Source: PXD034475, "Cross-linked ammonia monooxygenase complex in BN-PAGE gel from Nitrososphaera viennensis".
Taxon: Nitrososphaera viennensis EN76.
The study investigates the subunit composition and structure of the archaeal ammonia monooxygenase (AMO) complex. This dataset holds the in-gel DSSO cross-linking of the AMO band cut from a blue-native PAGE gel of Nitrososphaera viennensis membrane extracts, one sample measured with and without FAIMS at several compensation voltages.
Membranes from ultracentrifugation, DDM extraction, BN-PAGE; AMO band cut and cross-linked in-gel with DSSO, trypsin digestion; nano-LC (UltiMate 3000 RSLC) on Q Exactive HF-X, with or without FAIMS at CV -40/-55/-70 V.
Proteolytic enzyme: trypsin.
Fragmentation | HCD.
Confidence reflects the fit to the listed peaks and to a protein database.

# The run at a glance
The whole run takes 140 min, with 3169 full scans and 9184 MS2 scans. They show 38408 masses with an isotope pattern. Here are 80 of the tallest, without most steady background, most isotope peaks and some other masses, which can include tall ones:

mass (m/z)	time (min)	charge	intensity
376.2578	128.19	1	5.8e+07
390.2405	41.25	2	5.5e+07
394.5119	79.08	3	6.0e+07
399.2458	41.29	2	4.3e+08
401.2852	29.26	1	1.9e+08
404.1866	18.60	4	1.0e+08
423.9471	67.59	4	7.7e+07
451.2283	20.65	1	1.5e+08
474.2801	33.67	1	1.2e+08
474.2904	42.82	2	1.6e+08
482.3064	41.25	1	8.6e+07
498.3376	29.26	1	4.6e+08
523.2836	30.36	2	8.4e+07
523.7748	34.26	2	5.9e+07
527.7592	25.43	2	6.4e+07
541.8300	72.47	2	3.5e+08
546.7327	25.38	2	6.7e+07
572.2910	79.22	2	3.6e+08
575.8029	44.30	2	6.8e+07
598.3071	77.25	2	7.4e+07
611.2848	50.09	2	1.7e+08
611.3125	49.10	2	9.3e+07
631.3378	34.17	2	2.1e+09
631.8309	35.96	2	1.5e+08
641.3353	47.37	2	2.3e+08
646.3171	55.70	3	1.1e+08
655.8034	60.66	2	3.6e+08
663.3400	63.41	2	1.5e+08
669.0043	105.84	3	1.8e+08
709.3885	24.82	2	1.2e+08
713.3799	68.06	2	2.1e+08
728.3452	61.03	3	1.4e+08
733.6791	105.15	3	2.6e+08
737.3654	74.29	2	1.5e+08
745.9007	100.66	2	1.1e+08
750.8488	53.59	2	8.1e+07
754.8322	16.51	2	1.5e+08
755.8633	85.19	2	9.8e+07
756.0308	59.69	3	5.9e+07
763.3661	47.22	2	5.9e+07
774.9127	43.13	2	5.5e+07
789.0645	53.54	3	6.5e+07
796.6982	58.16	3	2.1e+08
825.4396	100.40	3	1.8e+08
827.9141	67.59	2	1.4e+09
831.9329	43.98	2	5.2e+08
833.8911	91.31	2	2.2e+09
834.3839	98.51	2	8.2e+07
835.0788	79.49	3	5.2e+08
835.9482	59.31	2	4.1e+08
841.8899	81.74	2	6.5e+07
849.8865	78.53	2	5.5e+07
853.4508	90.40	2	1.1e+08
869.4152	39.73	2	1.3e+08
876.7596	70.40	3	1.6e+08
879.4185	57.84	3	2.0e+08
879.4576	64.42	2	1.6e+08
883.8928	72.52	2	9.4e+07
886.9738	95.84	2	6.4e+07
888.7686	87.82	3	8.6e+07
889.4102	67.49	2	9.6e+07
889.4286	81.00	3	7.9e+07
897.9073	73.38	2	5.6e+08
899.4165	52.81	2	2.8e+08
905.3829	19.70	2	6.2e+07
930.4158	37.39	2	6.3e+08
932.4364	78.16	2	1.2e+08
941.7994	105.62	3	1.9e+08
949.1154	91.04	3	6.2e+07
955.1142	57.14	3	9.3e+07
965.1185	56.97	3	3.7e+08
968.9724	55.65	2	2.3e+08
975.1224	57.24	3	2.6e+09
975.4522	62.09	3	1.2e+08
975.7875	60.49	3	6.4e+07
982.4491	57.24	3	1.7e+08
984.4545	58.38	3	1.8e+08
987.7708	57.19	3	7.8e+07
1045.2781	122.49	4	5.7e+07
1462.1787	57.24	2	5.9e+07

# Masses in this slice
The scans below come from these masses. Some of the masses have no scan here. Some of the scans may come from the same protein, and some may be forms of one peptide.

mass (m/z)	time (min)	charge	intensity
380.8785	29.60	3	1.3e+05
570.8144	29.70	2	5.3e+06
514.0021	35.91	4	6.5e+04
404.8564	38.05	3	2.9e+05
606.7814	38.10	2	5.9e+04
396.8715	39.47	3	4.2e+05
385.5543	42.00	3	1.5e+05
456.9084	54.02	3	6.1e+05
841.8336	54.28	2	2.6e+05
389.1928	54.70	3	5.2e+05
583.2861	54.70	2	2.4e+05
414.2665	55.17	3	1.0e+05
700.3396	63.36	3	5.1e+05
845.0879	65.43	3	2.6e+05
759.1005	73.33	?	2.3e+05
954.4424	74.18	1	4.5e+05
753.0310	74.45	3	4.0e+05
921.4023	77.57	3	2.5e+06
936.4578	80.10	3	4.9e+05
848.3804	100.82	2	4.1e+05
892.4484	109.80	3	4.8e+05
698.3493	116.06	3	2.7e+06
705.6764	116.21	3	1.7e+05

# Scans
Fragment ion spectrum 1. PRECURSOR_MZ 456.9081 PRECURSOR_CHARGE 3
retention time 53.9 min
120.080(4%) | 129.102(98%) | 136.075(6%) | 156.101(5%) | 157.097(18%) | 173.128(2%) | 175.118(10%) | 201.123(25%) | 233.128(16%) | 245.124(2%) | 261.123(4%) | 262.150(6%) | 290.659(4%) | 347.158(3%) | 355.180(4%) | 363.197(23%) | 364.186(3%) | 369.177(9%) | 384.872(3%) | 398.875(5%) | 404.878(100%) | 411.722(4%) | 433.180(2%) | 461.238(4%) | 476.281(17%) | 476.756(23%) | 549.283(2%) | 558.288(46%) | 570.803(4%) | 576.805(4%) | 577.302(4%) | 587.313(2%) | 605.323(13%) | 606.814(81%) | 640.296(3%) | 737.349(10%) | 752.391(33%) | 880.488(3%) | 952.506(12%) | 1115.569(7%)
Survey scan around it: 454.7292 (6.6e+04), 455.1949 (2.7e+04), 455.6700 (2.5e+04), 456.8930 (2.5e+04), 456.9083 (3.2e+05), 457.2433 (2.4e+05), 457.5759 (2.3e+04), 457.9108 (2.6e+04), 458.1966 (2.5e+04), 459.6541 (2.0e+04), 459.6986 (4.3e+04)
Rank 1: no confident match

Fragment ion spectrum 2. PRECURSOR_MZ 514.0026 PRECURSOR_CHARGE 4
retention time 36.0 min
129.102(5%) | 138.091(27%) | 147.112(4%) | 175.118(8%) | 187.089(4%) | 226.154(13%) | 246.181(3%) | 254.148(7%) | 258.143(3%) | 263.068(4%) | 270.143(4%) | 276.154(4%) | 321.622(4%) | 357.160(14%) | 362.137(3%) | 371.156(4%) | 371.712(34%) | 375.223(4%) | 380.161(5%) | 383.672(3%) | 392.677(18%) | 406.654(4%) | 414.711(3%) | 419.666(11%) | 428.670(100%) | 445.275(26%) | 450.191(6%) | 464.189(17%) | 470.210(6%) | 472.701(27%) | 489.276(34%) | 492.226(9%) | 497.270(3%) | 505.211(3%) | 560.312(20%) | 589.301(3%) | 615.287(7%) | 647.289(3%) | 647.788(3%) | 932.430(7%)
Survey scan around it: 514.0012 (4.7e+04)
Rank 1: no peptide assigned

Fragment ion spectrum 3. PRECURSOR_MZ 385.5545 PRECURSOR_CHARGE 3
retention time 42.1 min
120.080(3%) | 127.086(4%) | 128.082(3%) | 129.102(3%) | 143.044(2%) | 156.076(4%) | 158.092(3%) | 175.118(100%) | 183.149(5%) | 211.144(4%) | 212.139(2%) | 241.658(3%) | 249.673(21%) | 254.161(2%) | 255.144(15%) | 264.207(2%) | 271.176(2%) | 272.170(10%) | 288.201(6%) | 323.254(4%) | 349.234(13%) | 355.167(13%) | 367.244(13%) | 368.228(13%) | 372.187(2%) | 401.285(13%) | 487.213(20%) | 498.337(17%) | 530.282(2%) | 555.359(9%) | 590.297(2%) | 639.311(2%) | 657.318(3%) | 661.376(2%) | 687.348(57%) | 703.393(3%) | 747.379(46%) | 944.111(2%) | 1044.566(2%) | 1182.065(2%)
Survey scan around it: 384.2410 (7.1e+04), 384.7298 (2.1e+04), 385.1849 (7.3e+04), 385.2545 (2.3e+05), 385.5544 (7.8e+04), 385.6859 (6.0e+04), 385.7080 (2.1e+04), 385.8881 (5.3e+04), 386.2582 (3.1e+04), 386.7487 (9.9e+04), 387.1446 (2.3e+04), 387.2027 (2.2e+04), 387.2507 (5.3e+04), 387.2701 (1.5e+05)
Rank 1: KNEDLGPLLR [very strong]
Source protein: Putative peptidase M50 (NVIE_006490, A0A060HH13)
Marked peaks:
| m/z | ion |
|---|---|
| 175.118 | y1 |
| 249.673 | y4++ |
| 487.213 | b4 |
| 498.337 | y4 |
| 401.285 | y3 |
| 555.359 | y5 |
| 288.201 | y2 |
| 183.149 | internal PL-CO |
| 211.144 | internal PL |
| 158.092 | y1-NH3 |
| 657.318 | b6 |
| 271.176 | y2-NH3 |
| 372.187 | b3 |
| 639.311 | b6-H2O |

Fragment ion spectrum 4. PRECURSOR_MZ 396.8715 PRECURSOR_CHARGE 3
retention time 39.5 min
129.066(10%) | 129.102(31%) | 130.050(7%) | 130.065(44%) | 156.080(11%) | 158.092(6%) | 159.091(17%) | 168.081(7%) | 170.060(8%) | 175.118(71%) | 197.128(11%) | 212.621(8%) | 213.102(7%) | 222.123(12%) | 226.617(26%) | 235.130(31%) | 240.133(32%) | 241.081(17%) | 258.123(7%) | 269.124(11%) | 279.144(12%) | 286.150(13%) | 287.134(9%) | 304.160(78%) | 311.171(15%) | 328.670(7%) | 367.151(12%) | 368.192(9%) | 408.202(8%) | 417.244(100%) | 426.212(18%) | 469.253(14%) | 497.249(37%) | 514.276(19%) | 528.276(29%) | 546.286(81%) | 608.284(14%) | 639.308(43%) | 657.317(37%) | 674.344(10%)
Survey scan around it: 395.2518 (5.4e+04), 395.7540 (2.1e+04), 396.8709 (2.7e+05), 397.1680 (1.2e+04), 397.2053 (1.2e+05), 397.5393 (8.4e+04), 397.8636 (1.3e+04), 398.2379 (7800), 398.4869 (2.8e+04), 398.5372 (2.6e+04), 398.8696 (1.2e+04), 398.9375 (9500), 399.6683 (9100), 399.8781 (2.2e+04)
Rank 1: EKWAQELER [very strong]
Source protein: Uncharacterized protein (NVIE_004540, A0A060HGB8)
Marked peaks:
| m/z | ion |
|---|---|
| 417.244 | y3 |
| 546.286 | y4 |
| 304.160 | y2 |
| 175.118 | y1 |
| 657.317 | y5-NH3 |
| 497.249 | b4-H2O |
| 240.133 | b2-H2O |
| 528.276 | y4-H2O |
| 514.276 | internal KWAQ |
| 426.212 | b3-H2O |
| 159.091 | imm W |
| 286.150 | y2-H2O |
| 674.344 | y5 |
| 287.134 | y2-NH3 |
| 328.670 | y5-H2O++ |
| 258.123 | internal WA |
| 158.092 | y1-NH3 |

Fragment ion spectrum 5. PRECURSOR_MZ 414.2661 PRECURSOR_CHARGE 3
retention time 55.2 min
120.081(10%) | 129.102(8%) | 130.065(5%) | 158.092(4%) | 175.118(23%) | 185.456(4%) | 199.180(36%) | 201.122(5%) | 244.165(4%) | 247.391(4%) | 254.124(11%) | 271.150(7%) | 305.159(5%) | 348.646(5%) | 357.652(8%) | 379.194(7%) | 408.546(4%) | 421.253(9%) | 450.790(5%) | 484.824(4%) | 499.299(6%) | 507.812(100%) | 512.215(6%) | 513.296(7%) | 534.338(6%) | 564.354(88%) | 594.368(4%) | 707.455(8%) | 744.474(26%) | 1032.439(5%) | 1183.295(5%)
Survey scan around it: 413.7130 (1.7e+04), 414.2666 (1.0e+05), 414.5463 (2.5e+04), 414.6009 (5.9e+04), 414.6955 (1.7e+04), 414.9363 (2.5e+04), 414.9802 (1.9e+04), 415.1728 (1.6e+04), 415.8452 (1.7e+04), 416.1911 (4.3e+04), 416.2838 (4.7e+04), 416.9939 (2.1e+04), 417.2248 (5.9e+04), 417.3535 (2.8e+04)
Rank 1: LLPPIRRTFK [weak]
Source protein: 5-carboxymethyl-2-hydroxymuconate Delta-isomerase (NVIE_015830, A0A060HGW9), if the peptide is right
Marked peaks:
| m/z | ion |
|---|---|
| 507.812 | y8++ |
| 564.354 | y9++ |
| 199.180 | a2 |
| 120.081 | imm F |
| 129.102 | y1-H2O |
| 499.299 | y8-NH3++ |

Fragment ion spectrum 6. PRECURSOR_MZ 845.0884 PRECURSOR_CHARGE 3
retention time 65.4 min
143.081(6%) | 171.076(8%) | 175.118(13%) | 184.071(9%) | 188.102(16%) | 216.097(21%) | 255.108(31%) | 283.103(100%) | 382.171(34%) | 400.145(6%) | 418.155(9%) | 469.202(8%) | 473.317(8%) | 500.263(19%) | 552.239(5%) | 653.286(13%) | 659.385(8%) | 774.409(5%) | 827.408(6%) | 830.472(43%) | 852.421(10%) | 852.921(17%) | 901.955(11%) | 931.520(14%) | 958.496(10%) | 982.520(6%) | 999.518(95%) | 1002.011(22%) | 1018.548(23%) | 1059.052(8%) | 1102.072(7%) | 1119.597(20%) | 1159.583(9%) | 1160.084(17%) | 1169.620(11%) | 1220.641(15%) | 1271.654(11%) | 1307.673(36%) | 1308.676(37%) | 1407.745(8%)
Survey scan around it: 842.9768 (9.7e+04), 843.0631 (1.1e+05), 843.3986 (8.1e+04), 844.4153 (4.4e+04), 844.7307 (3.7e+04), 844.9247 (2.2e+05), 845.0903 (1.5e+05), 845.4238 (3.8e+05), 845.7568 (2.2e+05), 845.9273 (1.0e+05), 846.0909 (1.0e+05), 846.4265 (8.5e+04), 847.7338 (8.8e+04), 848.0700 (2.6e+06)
Rank 1: NTDSLSLVSTAQM[+15.9949]GIPQDADVAKR [very strong]
Source protein: Putative sensor protein (NVIE_001950, A0A060HFL5)
Marked peaks:
| m/z | ion |
|---|---|
| 999.518 | y9 |
| 1002.011 | y19++ |
| 216.097 | b2 |
| 500.263 | y9++ |
| 1160.084 | y22++ isotope |
| 852.921 | y16++ isotope |
| 188.102 | a2 |
| 175.118 | y1 |
| 901.955 | y17++ |
| 1169.620 | y11 |
| 852.421 | y16++ |
| 958.496 | y18++ |
| 1159.583 | y22++ |
| 418.155 | b4 |
| 473.317 | y4 |
| 659.385 | y6 |
| 1102.072 | y21++ |
| 400.145 | b4-H2O |
| 774.409 | y7 |

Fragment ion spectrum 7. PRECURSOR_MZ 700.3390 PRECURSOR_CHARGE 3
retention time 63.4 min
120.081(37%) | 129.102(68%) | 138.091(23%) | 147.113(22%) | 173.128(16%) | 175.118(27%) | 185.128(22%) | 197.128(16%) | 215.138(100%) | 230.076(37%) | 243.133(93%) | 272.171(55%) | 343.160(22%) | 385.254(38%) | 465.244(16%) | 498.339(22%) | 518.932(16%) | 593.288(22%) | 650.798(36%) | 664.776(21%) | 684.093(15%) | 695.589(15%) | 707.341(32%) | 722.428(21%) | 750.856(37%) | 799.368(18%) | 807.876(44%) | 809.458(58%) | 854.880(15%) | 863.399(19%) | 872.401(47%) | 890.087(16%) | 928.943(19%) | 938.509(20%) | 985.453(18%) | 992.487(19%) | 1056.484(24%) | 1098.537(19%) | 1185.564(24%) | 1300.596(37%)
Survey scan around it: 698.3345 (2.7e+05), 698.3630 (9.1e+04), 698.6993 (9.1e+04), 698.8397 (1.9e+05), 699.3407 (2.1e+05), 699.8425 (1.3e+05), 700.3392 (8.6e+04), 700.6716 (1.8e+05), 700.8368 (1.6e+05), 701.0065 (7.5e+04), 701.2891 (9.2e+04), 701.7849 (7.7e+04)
Rank 1: ELIENSLDSC[+57.0215]ESSHILPR [very strong]
Source protein: Type 2 DNA topoisomerase 6 subunit B (top6B, A0A060HNR0)
Marked peaks:
| m/z | ion |
|---|---|
| 215.138 | a2 |
| 243.133 | b2 |
| 809.458 | y7 |
| 272.171 | y2 |
| 872.401 | y15++ |
| 807.876 | y14++ |
| 385.254 | y3 |
| 1300.596 | y11 |
| 750.856 | y13++ |
| 650.798 | y11++ |
| 707.341 | y12++ |
| 175.118 | y1 |
| 1185.564 | y10 |
| 593.288 | y10++ |
| 498.339 | y4 |
| 722.428 | y6 |
| 938.509 | y8 |
| 928.943 | y16++ |
| 863.399 | y15-H2O++ |
| 1098.537 | y9 |
| 799.368 | y14-NH3++ |

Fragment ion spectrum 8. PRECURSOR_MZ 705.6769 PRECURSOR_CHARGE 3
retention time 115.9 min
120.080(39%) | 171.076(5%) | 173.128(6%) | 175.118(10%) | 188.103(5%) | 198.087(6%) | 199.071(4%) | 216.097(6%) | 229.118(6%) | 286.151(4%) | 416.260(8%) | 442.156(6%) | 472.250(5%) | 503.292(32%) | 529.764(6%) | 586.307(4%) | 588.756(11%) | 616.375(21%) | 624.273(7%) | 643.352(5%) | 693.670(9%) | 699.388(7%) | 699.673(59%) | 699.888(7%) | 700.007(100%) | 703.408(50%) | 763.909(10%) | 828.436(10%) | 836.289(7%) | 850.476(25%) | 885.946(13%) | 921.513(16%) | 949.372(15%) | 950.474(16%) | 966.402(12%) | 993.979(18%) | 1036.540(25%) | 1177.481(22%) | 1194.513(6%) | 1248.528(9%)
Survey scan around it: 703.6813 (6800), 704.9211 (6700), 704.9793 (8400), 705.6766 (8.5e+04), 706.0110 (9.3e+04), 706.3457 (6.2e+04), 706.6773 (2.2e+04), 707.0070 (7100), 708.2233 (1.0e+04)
Rank 1: QSEDEELLIDAFSLSLQR with a sodium ion in place of a proton (+21.982 Da); the site is not settled [strong]
Source protein: DUF432 domain-containing protein (NVIE_000120, A0A060HBN5)
Marked peaks:
| m/z | ion |
|---|---|
| 700.007 | precursor-NH3+++ |
| 699.673 | precursor-H2O+++ |
| 703.408 | y6 |
| 120.080 | imm F |
| 503.292 | y4 |
| 850.476 | y7 |
| 1036.540 | y9 |
| 1177.481 | b10-NH3 |
| 616.375 | y5 |
| 993.979 | y17++ |
| 921.513 | y8 |
| 950.474 | y16++ |
| 949.372 | b8-NH3 |
| 885.946 | y15++ |
| 966.402 | b8 |
| 828.436 | y14++ |
| 175.118 | y1 |
| 763.909 | y13++ |
| 1248.528 | b11-NH3 |
| 416.260 | y3 |
| 836.289 | b7-NH3 |
| 198.087 | b2-H2O |
| 442.156 | b4-H2O |
| 1194.513 | b10 |
| 216.097 | b2 |
| 229.118 | internal ID |
| 188.103 | a2 |
| 199.071 | b2-NH3 |
| 286.151 | y2-NH3 |

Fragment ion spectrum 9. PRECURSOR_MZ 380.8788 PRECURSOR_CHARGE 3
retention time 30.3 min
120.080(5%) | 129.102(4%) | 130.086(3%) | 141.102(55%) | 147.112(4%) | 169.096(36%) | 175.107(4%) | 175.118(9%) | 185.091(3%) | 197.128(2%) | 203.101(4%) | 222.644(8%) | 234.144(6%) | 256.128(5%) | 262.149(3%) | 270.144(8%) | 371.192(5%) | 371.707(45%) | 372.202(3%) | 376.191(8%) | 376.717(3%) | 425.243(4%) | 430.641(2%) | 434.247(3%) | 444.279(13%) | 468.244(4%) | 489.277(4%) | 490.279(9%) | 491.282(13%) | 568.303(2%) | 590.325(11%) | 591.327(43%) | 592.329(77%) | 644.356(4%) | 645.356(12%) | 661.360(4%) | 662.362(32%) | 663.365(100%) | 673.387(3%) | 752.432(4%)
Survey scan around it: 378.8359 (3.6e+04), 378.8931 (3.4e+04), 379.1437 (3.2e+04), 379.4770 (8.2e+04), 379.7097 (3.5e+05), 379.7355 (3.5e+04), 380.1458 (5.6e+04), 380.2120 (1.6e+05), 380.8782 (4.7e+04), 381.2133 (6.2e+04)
Rank 1: TTAPPAGTPLSK [strong]
Source protein: CARDB domain-containing protein (NVIE_028570, A0A060HUM0)
Marked peaks:
| m/z | ion |
|---|---|
| 444.279 | y4 |
| 222.644 | y4++ |
| 234.144 | y2 |
| 371.192 | b4 |
| 256.128 | b3-H2O |
| 425.243 | y9-H2O++ |
| 752.432 | y8-H2O |
| 468.244 | b5 |
| 203.101 | b2 |
| 175.107 | a2 |
| 129.102 | y1-H2O |
| 147.112 | y1 |
| 130.086 | y1-NH3 |
| 185.091 | b2-H2O |
| 376.717 | y8-H2O++ |
| 673.387 | y7 |
| 434.247 | y9++ |

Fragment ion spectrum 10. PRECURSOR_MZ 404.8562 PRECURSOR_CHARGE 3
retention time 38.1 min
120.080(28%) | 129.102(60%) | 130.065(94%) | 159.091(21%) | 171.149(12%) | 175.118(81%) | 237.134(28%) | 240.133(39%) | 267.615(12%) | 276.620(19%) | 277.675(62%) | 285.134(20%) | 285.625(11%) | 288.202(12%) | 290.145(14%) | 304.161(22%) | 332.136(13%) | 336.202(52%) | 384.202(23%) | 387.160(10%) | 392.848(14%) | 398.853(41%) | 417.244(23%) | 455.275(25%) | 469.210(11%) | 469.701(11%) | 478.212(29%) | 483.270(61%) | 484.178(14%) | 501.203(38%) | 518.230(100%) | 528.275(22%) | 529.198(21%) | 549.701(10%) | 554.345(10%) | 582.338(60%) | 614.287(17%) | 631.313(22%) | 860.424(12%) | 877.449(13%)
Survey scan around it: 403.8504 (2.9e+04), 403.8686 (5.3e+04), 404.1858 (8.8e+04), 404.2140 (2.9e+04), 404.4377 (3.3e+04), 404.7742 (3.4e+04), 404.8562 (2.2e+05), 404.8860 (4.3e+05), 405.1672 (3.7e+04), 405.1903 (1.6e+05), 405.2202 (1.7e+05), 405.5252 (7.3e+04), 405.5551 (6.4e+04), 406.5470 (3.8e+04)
Relative to scan 4, the neutral mass is about 23.95 Da heavier. Shared peaks include scan 4's y1, y2 and y3.
Rank 1: EKWAQELER and an aluminium ion in place of three protons (+23.958 Da), position not fixed by the fragments [strong]
Source protein: Uncharacterized protein (NVIE_004540, A0A060HGB8)
Marked peaks:
| m/z | ion |
|---|---|
| 175.118 | y1 |
| 398.853 | precursor-H2O+++ |
| 240.133 | b2-H2O |
| 478.212 | y7++ |
| 417.244 | y3 |
| 304.161 | y2 |
| 159.091 | imm W |
| 276.620 | y4-H2O++ |
| 469.701 | y7-NH3++ |
| 469.210 | y7-H2O++ |
| 285.625 | y4++ |

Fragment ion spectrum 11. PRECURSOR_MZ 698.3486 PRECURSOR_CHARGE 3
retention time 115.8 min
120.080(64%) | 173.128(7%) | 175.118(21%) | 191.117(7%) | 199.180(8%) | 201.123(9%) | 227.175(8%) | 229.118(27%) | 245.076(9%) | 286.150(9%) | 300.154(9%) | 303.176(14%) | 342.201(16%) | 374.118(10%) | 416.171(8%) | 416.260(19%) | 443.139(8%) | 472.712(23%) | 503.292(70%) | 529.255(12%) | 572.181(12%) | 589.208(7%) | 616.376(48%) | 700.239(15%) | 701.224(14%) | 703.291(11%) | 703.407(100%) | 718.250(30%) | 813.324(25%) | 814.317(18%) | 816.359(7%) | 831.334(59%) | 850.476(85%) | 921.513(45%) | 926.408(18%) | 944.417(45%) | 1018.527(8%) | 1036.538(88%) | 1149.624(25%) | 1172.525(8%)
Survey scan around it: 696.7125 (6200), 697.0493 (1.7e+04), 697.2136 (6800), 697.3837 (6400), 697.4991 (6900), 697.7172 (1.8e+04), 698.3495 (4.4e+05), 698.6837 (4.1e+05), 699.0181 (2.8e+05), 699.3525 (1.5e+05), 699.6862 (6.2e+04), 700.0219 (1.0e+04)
Against scan 8, the neutral mass is about 21.98 Da lighter. The peaks in common include that scan's y1, y3, y4, y5, y6, y7, y8 and y9. Moved by the same mass: that scan's b8 to 944.417, b10 to 1172.525.
Rank 1: QSEDEELLIDAFSLSLQR [very strong]
Source protein: DUF432 domain-containing protein (NVIE_000120, A0A060HBN5)
Marked peaks:
| m/z | ion |
|---|---|
| 703.407 | y6 |
| 1036.538 | y9 |
| 850.476 | y7 |
| 503.292 | y4 |
| 120.080 | imm F |
| 831.334 | b7 |
| 616.376 | y5 |
| 944.417 | b8 |
| 921.513 | y8 |
| 718.250 | b6 |
| 229.118 | internal ID |
| 813.324 | b7-H2O |
| 1149.624 | y10 |
| 175.118 | y1 |
| 416.260 | y3 |
| 926.408 | b8-H2O |
| 342.201 | internal LID |
| 700.239 | b6-H2O |
| 701.224 | b6-NH3 |
| 303.176 | y2 |
| 572.181 | b5-NH3 |
| 374.118 | internal EDE |
| 300.154 | internal IDA |
| 245.076 | internal ED |
| 286.150 | y2-NH3 |
| 201.123 | internal SL |
| 443.139 | b4-NH3 |
| 199.180 | internal LL-CO |
| 227.175 | internal LL |
| 1018.527 | y9-H2O |
| 1172.525 | b10 |
| 173.128 | internal SL-CO |
| 589.208 | b5 |

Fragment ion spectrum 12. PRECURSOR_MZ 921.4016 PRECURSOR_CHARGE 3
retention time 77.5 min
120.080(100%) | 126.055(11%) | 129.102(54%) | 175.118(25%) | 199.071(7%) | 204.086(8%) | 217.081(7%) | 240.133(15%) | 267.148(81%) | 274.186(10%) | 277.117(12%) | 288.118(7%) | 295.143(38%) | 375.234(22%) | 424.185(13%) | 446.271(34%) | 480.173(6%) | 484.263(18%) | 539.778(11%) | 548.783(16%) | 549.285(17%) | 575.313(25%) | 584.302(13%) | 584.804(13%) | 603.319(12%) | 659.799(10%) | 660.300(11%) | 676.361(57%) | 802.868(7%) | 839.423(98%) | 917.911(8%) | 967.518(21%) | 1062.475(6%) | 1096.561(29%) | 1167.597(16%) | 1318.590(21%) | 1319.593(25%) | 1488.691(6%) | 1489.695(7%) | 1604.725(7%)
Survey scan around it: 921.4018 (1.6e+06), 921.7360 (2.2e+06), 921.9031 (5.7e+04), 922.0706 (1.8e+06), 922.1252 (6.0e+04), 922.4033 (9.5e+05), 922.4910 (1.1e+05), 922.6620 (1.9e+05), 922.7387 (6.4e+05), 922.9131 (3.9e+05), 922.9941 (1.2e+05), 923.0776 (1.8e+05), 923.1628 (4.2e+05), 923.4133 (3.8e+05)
Rank 1: FFESETSTTEDGIC[+47.9847]AEKYTEATVR [strong]
Source protein: DUF432 domain-containing protein (NVIE_000120, A0A060HBN5)
Marked peaks:
| m/z | ion |
|---|---|
| 120.080 | imm F |
| 839.423 | y7 |
| 267.148 | a2 |
| 676.361 | y6 |
| 295.143 | b2 |
| 446.271 | y4 |
| 1096.561 | y9 |
| 175.118 | y1 |
| 1319.593 | y11 isotope |
| 575.313 | y5 |
| 375.234 | y3 |
| 967.518 | y8 |
| 1318.590 | y11 |
| 484.263 | y8++ |
| 549.285 | y9++ isotope |
| 548.783 | y9++ |
| 1167.597 | y10 |
| 584.302 | y10++ |
| 584.804 | y10++ isotope |
| 424.185 | b3 |
| 277.117 | internal FE |
| 660.300 | y11++ isotope |
| 539.778 | y9-H2O++ |
| 274.186 | y2 |
| 659.799 | y11++ |
| 1489.695 | y13 isotope |
| 217.081 | internal ES |
| 199.071 | internal ES-H2O |
| 480.173 | internal C[+47.9847]AEK |
| 1488.691 | y13 |

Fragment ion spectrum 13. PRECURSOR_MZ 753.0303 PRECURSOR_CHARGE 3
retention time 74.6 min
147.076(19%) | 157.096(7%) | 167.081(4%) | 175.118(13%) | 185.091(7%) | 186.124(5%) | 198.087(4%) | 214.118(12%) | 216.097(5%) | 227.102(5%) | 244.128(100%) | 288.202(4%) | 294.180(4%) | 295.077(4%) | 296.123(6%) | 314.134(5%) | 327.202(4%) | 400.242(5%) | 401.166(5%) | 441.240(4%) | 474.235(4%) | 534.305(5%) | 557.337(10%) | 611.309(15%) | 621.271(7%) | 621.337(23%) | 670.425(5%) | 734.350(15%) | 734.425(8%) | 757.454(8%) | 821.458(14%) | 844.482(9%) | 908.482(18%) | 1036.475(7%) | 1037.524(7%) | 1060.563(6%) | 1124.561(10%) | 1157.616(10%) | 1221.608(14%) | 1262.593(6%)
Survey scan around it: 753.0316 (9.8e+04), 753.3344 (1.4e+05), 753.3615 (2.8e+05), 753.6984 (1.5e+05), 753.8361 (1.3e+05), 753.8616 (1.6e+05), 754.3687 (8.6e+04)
Rank 1: VNIMM[+31.9898]ISQSPSESSISM[+15.9949]VLR [weak] or VNIM[+31.9898]MISQSPSESSISM[+15.9949]VLR [weak]
Source protein: Aspartokinase (thrA, A0A060HPC4)
Marked peaks for the leading candidate:
| m/z | ion |
|---|---|
| 621.337 | y5 |
| 908.482 | y8 |
| 611.309 | y11++ |
| 734.350 | b6 |
| 1221.608 | y11 |
| 821.458 | y7 |
| 175.118 | y1 |
| 214.118 | b2 |
| 1157.616 | y11-CH4SO |
| 557.337 | y5-CH4SO |
| 1124.561 | y10 |
| 844.482 | y8-CH4SO |
| 734.425 | y6 |
| 757.454 | y7-CH4SO |
| 185.091 | internal SP |
| 157.096 | internal SP-CO |
| 1037.524 | y9 |
| 621.271 | b5 |
| 1036.475 | b9 |
| 296.123 | internal PSE-H2O |
| 1060.563 | y10-CH4SO |
| 216.097 | internal SQ |
| 314.134 | internal PSE |
| 186.124 | a2 |
| 670.425 | y6-CH4SO |
| 401.166 | internal SPSE |
| 534.305 | y4 |
| 295.077 | internal MM[+31.9898] |
| 288.202 | y2 |
| 198.087 | internal SQ-H2O |
| 167.081 | internal SP-H2O |
| 327.202 | b3 |

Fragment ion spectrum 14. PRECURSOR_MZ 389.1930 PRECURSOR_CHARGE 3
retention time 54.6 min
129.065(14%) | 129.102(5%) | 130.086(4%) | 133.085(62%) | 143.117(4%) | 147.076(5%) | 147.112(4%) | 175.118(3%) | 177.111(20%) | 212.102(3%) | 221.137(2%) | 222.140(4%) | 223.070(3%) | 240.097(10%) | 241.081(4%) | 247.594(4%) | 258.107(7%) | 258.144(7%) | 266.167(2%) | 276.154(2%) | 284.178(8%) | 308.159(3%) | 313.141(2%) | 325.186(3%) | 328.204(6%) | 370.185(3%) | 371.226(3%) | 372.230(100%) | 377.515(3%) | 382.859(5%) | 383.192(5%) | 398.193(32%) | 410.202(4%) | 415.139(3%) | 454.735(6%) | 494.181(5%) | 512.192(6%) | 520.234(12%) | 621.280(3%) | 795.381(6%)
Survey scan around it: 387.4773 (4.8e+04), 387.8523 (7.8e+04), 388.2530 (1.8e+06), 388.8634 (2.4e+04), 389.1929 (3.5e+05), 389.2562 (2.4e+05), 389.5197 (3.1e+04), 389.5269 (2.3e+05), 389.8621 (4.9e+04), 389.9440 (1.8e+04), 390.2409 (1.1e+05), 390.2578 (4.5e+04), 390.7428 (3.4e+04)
Rank 1: EQIGLIPDEK, carrying an aluminium ion in place of three protons (+23.958 Da) at an undetermined site [strong]
Source protein: Uncharacterized protein (NVIE_004540, A0A060HGB8)
Marked peaks:
| m/z | ion |
|---|---|
| 398.193 | y7++ |
| 240.097 | b2-H2O |
| 258.107 | b2 |
| 258.144 | y2-H2O |
| 795.381 | y7 |
| 512.192 | y4 |
| 454.735 | y8++ |
| 494.181 | y4-H2O |
| 383.192 | precursor-H2O+++ |
| 129.102 | y1-H2O |
| 147.112 | y1 |
| 241.081 | b2-NH3 |
| 247.594 | y4-H2O++ |
| 410.202 | b4-H2O |
| 130.086 | y1-NH3 |
| 415.139 | y3 |
| 276.154 | y2 |
| 313.141 | y5++ |

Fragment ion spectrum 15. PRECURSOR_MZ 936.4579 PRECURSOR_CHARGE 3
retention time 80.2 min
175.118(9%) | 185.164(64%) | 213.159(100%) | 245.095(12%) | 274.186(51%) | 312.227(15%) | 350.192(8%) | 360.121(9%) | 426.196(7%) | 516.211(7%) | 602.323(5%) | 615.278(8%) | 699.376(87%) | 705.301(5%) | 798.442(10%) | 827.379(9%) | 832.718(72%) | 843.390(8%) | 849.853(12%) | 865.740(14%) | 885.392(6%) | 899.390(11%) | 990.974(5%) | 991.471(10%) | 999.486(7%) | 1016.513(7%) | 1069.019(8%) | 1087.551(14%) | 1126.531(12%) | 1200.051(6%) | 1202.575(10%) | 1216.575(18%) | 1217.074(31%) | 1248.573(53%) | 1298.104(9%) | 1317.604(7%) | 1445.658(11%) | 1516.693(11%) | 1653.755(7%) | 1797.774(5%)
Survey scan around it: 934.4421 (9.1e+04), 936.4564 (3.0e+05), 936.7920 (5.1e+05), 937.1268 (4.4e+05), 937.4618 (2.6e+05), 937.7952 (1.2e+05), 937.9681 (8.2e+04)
Rank 1: VIVPM[+15.9949]DGVVLDHAQDDAW[+31.9898]VPGGVDVR [strong]
Source protein: DUF432 domain-containing protein (NVIE_000120, A0A060HBN5)
Marked peaks:
| m/z | ion |
|---|---|
| 213.159 | b2 |
| 699.376 | y7 |
| 832.718 | y23+++ |
| 185.164 | a2 |
| 1248.573 | y23++ |
| 274.186 | y2 |
| 1217.074 | y23-CH4SO++ isotope |
| 1216.575 | y23-CH4SO++ |
| 312.227 | b3 |
| 865.740 | y24+++ |
| 1087.551 | y10 |
| 1126.531 | y21++ |
| 245.095 | internal PM[+15.9949] |
| 1445.658 | y13 |
| 1516.693 | y14 |
| 1202.575 | y11 |
| 798.442 | y8 |
| 991.471 | y18++ isotope |
| 360.121 | internal PM[+15.9949]D |
| 175.118 | y1 |
| 1298.104 | y24++ |
| 827.379 | y15++ |
| 350.192 | y7++ |
| 615.278 | internal PM[+15.9949]DGVV |
| 1069.019 | y20++ |
| 1317.604 | y12 |
| 516.211 | internal PM[+15.9949]DGV |
| 1653.755 | y15 |
| 1016.513 | y9 |
| 999.486 | y9-NH3 |
| 426.196 | internal PGGVD |
| 1200.051 | y22++ |
| 990.974 | y18++ |
| 602.323 | y6 |

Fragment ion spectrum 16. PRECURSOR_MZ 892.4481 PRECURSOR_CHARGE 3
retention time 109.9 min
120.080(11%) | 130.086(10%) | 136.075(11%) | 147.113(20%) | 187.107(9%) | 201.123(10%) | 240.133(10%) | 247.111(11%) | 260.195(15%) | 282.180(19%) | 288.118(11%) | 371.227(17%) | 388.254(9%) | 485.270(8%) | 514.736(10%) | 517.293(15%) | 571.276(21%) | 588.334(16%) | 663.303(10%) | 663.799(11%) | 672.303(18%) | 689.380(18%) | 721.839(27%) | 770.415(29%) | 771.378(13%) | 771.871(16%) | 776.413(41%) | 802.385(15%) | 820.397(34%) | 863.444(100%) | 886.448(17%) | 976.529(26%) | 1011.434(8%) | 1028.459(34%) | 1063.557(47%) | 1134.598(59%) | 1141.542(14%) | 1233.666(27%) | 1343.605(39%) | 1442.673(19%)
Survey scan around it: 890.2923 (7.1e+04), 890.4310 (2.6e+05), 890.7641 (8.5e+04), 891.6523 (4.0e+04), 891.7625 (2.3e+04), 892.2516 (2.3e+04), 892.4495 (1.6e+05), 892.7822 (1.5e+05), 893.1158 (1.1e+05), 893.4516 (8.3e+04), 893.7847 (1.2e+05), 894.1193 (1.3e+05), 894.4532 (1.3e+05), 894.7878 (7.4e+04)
Rank 1: VSLANN[+0.9840]GDQQLSDVVASISSTAEQIK [strong]
Source protein: CARDB domain-containing protein (NVIE_028570, A0A060HUM0)
Marked peaks:
| m/z | ion |
|---|---|
| 863.444 | y8 |
| 1134.598 | y11 |
| 1063.557 | y10 |
| 776.413 | y7 |
| 1343.605 | b13 |
| 1028.459 | b10 |
| 1233.666 | y12 |
| 976.529 | y9 |
| 147.113 | y1 |
| 1442.673 | b14 |
| 282.180 | b3-H2O |
| 689.380 | y6 |
| 371.227 | b4 |
| 886.448 | precursor-H2O+++ |
| 588.334 | y5 |
| 260.195 | y2 |
| 517.293 | y4 |
| 1141.542 | b11 |
| 130.086 | y1-NH3 |
| 201.123 | internal SL |
| 388.254 | y3 |
| 187.107 | b2 |
| 485.270 | b5 |
| 1011.434 | b10-NH3 |

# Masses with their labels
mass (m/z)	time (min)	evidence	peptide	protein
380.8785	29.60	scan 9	TTAPPAGTPLSK	CARDB domain-containing protein (A0A060HUM0)
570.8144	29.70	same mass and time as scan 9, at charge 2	TTAPPAGTPLSK	CARDB domain-containing protein (A0A060HUM0)
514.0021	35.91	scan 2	unassigned	-
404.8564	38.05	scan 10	EKWAQELER, carrying an aluminium ion in place of three protons (+23.958 Da) at an undetermined site	Uncharacterized protein (A0A060HGB8)
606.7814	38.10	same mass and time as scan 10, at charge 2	EKWAQELER, carrying an aluminium ion in place of three protons (+23.958 Da) at an undetermined site	Uncharacterized protein (A0A060HGB8)
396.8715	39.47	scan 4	EKWAQELER	Uncharacterized protein (A0A060HGB8)
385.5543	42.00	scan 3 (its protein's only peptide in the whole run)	KNEDLGPLLR	Putative peptidase M50 (A0A060HH13) (rests on one peptide)
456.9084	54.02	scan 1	unassigned	-
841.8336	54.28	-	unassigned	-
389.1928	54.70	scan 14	EQIGLIPDEK and an aluminium ion in place of three protons (+23.958 Da), position not fixed by the fragments	Uncharacterized protein (A0A060HGB8)
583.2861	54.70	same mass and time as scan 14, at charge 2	EQIGLIPDEK plus an aluminium ion in place of three protons (+23.958 Da), site not determined	Uncharacterized protein (A0A060HGB8)
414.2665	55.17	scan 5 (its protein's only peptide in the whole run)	LLPPIRRTFK (uncertain)	5-carboxymethyl-2-hydroxymuconate Delta-isomerase (A0A060HGW9), if the peptide is right (rests on one peptide)
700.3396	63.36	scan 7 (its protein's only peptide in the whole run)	ELIENSLDSC[+57.0215]ESSHILPR	top6B (rests on one peptide)
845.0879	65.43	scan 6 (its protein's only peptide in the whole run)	NTDSLSLVSTAQM[+15.9949]GIPQDADVAKR	Putative sensor protein (A0A060HFL5) (rests on one peptide)
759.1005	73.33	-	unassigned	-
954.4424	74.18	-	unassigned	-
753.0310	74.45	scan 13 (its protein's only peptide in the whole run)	VNIMM[+31.9898]ISQSPSESSISM[+15.9949]VLR (site uncertain)	thrA (rests on one peptide)
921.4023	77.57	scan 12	FFESETSTTEDGIC[+47.9847]AEKYTEATVR	DUF432 domain-containing protein (A0A060HBN5)
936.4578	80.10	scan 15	VIVPM[+15.9949]DGVVLDHAQDDAW[+31.9898]VPGGVDVR	DUF432 domain-containing protein (A0A060HBN5)
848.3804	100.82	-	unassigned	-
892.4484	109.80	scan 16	VSLANN[+0.9840]GDQQLSDVVASISSTAEQIK	CARDB domain-containing protein (A0A060HUM0)
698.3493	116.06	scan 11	QSEDEELLIDAFSLSLQR	DUF432 domain-containing protein (A0A060HBN5)
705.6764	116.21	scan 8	QSEDEELLIDAFSLSLQR + a sodium ion in place of a proton (+21.982 Da) (site open)	DUF432 domain-containing protein (A0A060HBN5)

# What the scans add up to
- Scans 4, 10 and 14: 2 peptides of Uncharacterized protein (NVIE_004540, A0A060HGB8). These scans cover residues 57-65 and 70-79 of its 82 residues.
- Scans 8, 11, 12 and 15: 3 peptides of DUF432 domain-containing protein (NVIE_000120, A0A060HBN5). These scans cover residues 139-156, 171-194 and 210-235 of its 276 residues.
- Scans 9 and 16: 2 peptides of CARDB domain-containing protein (NVIE_028570, A0A060HUM0). These scans cover residues 54-65 and 319-344 of its 599 residues.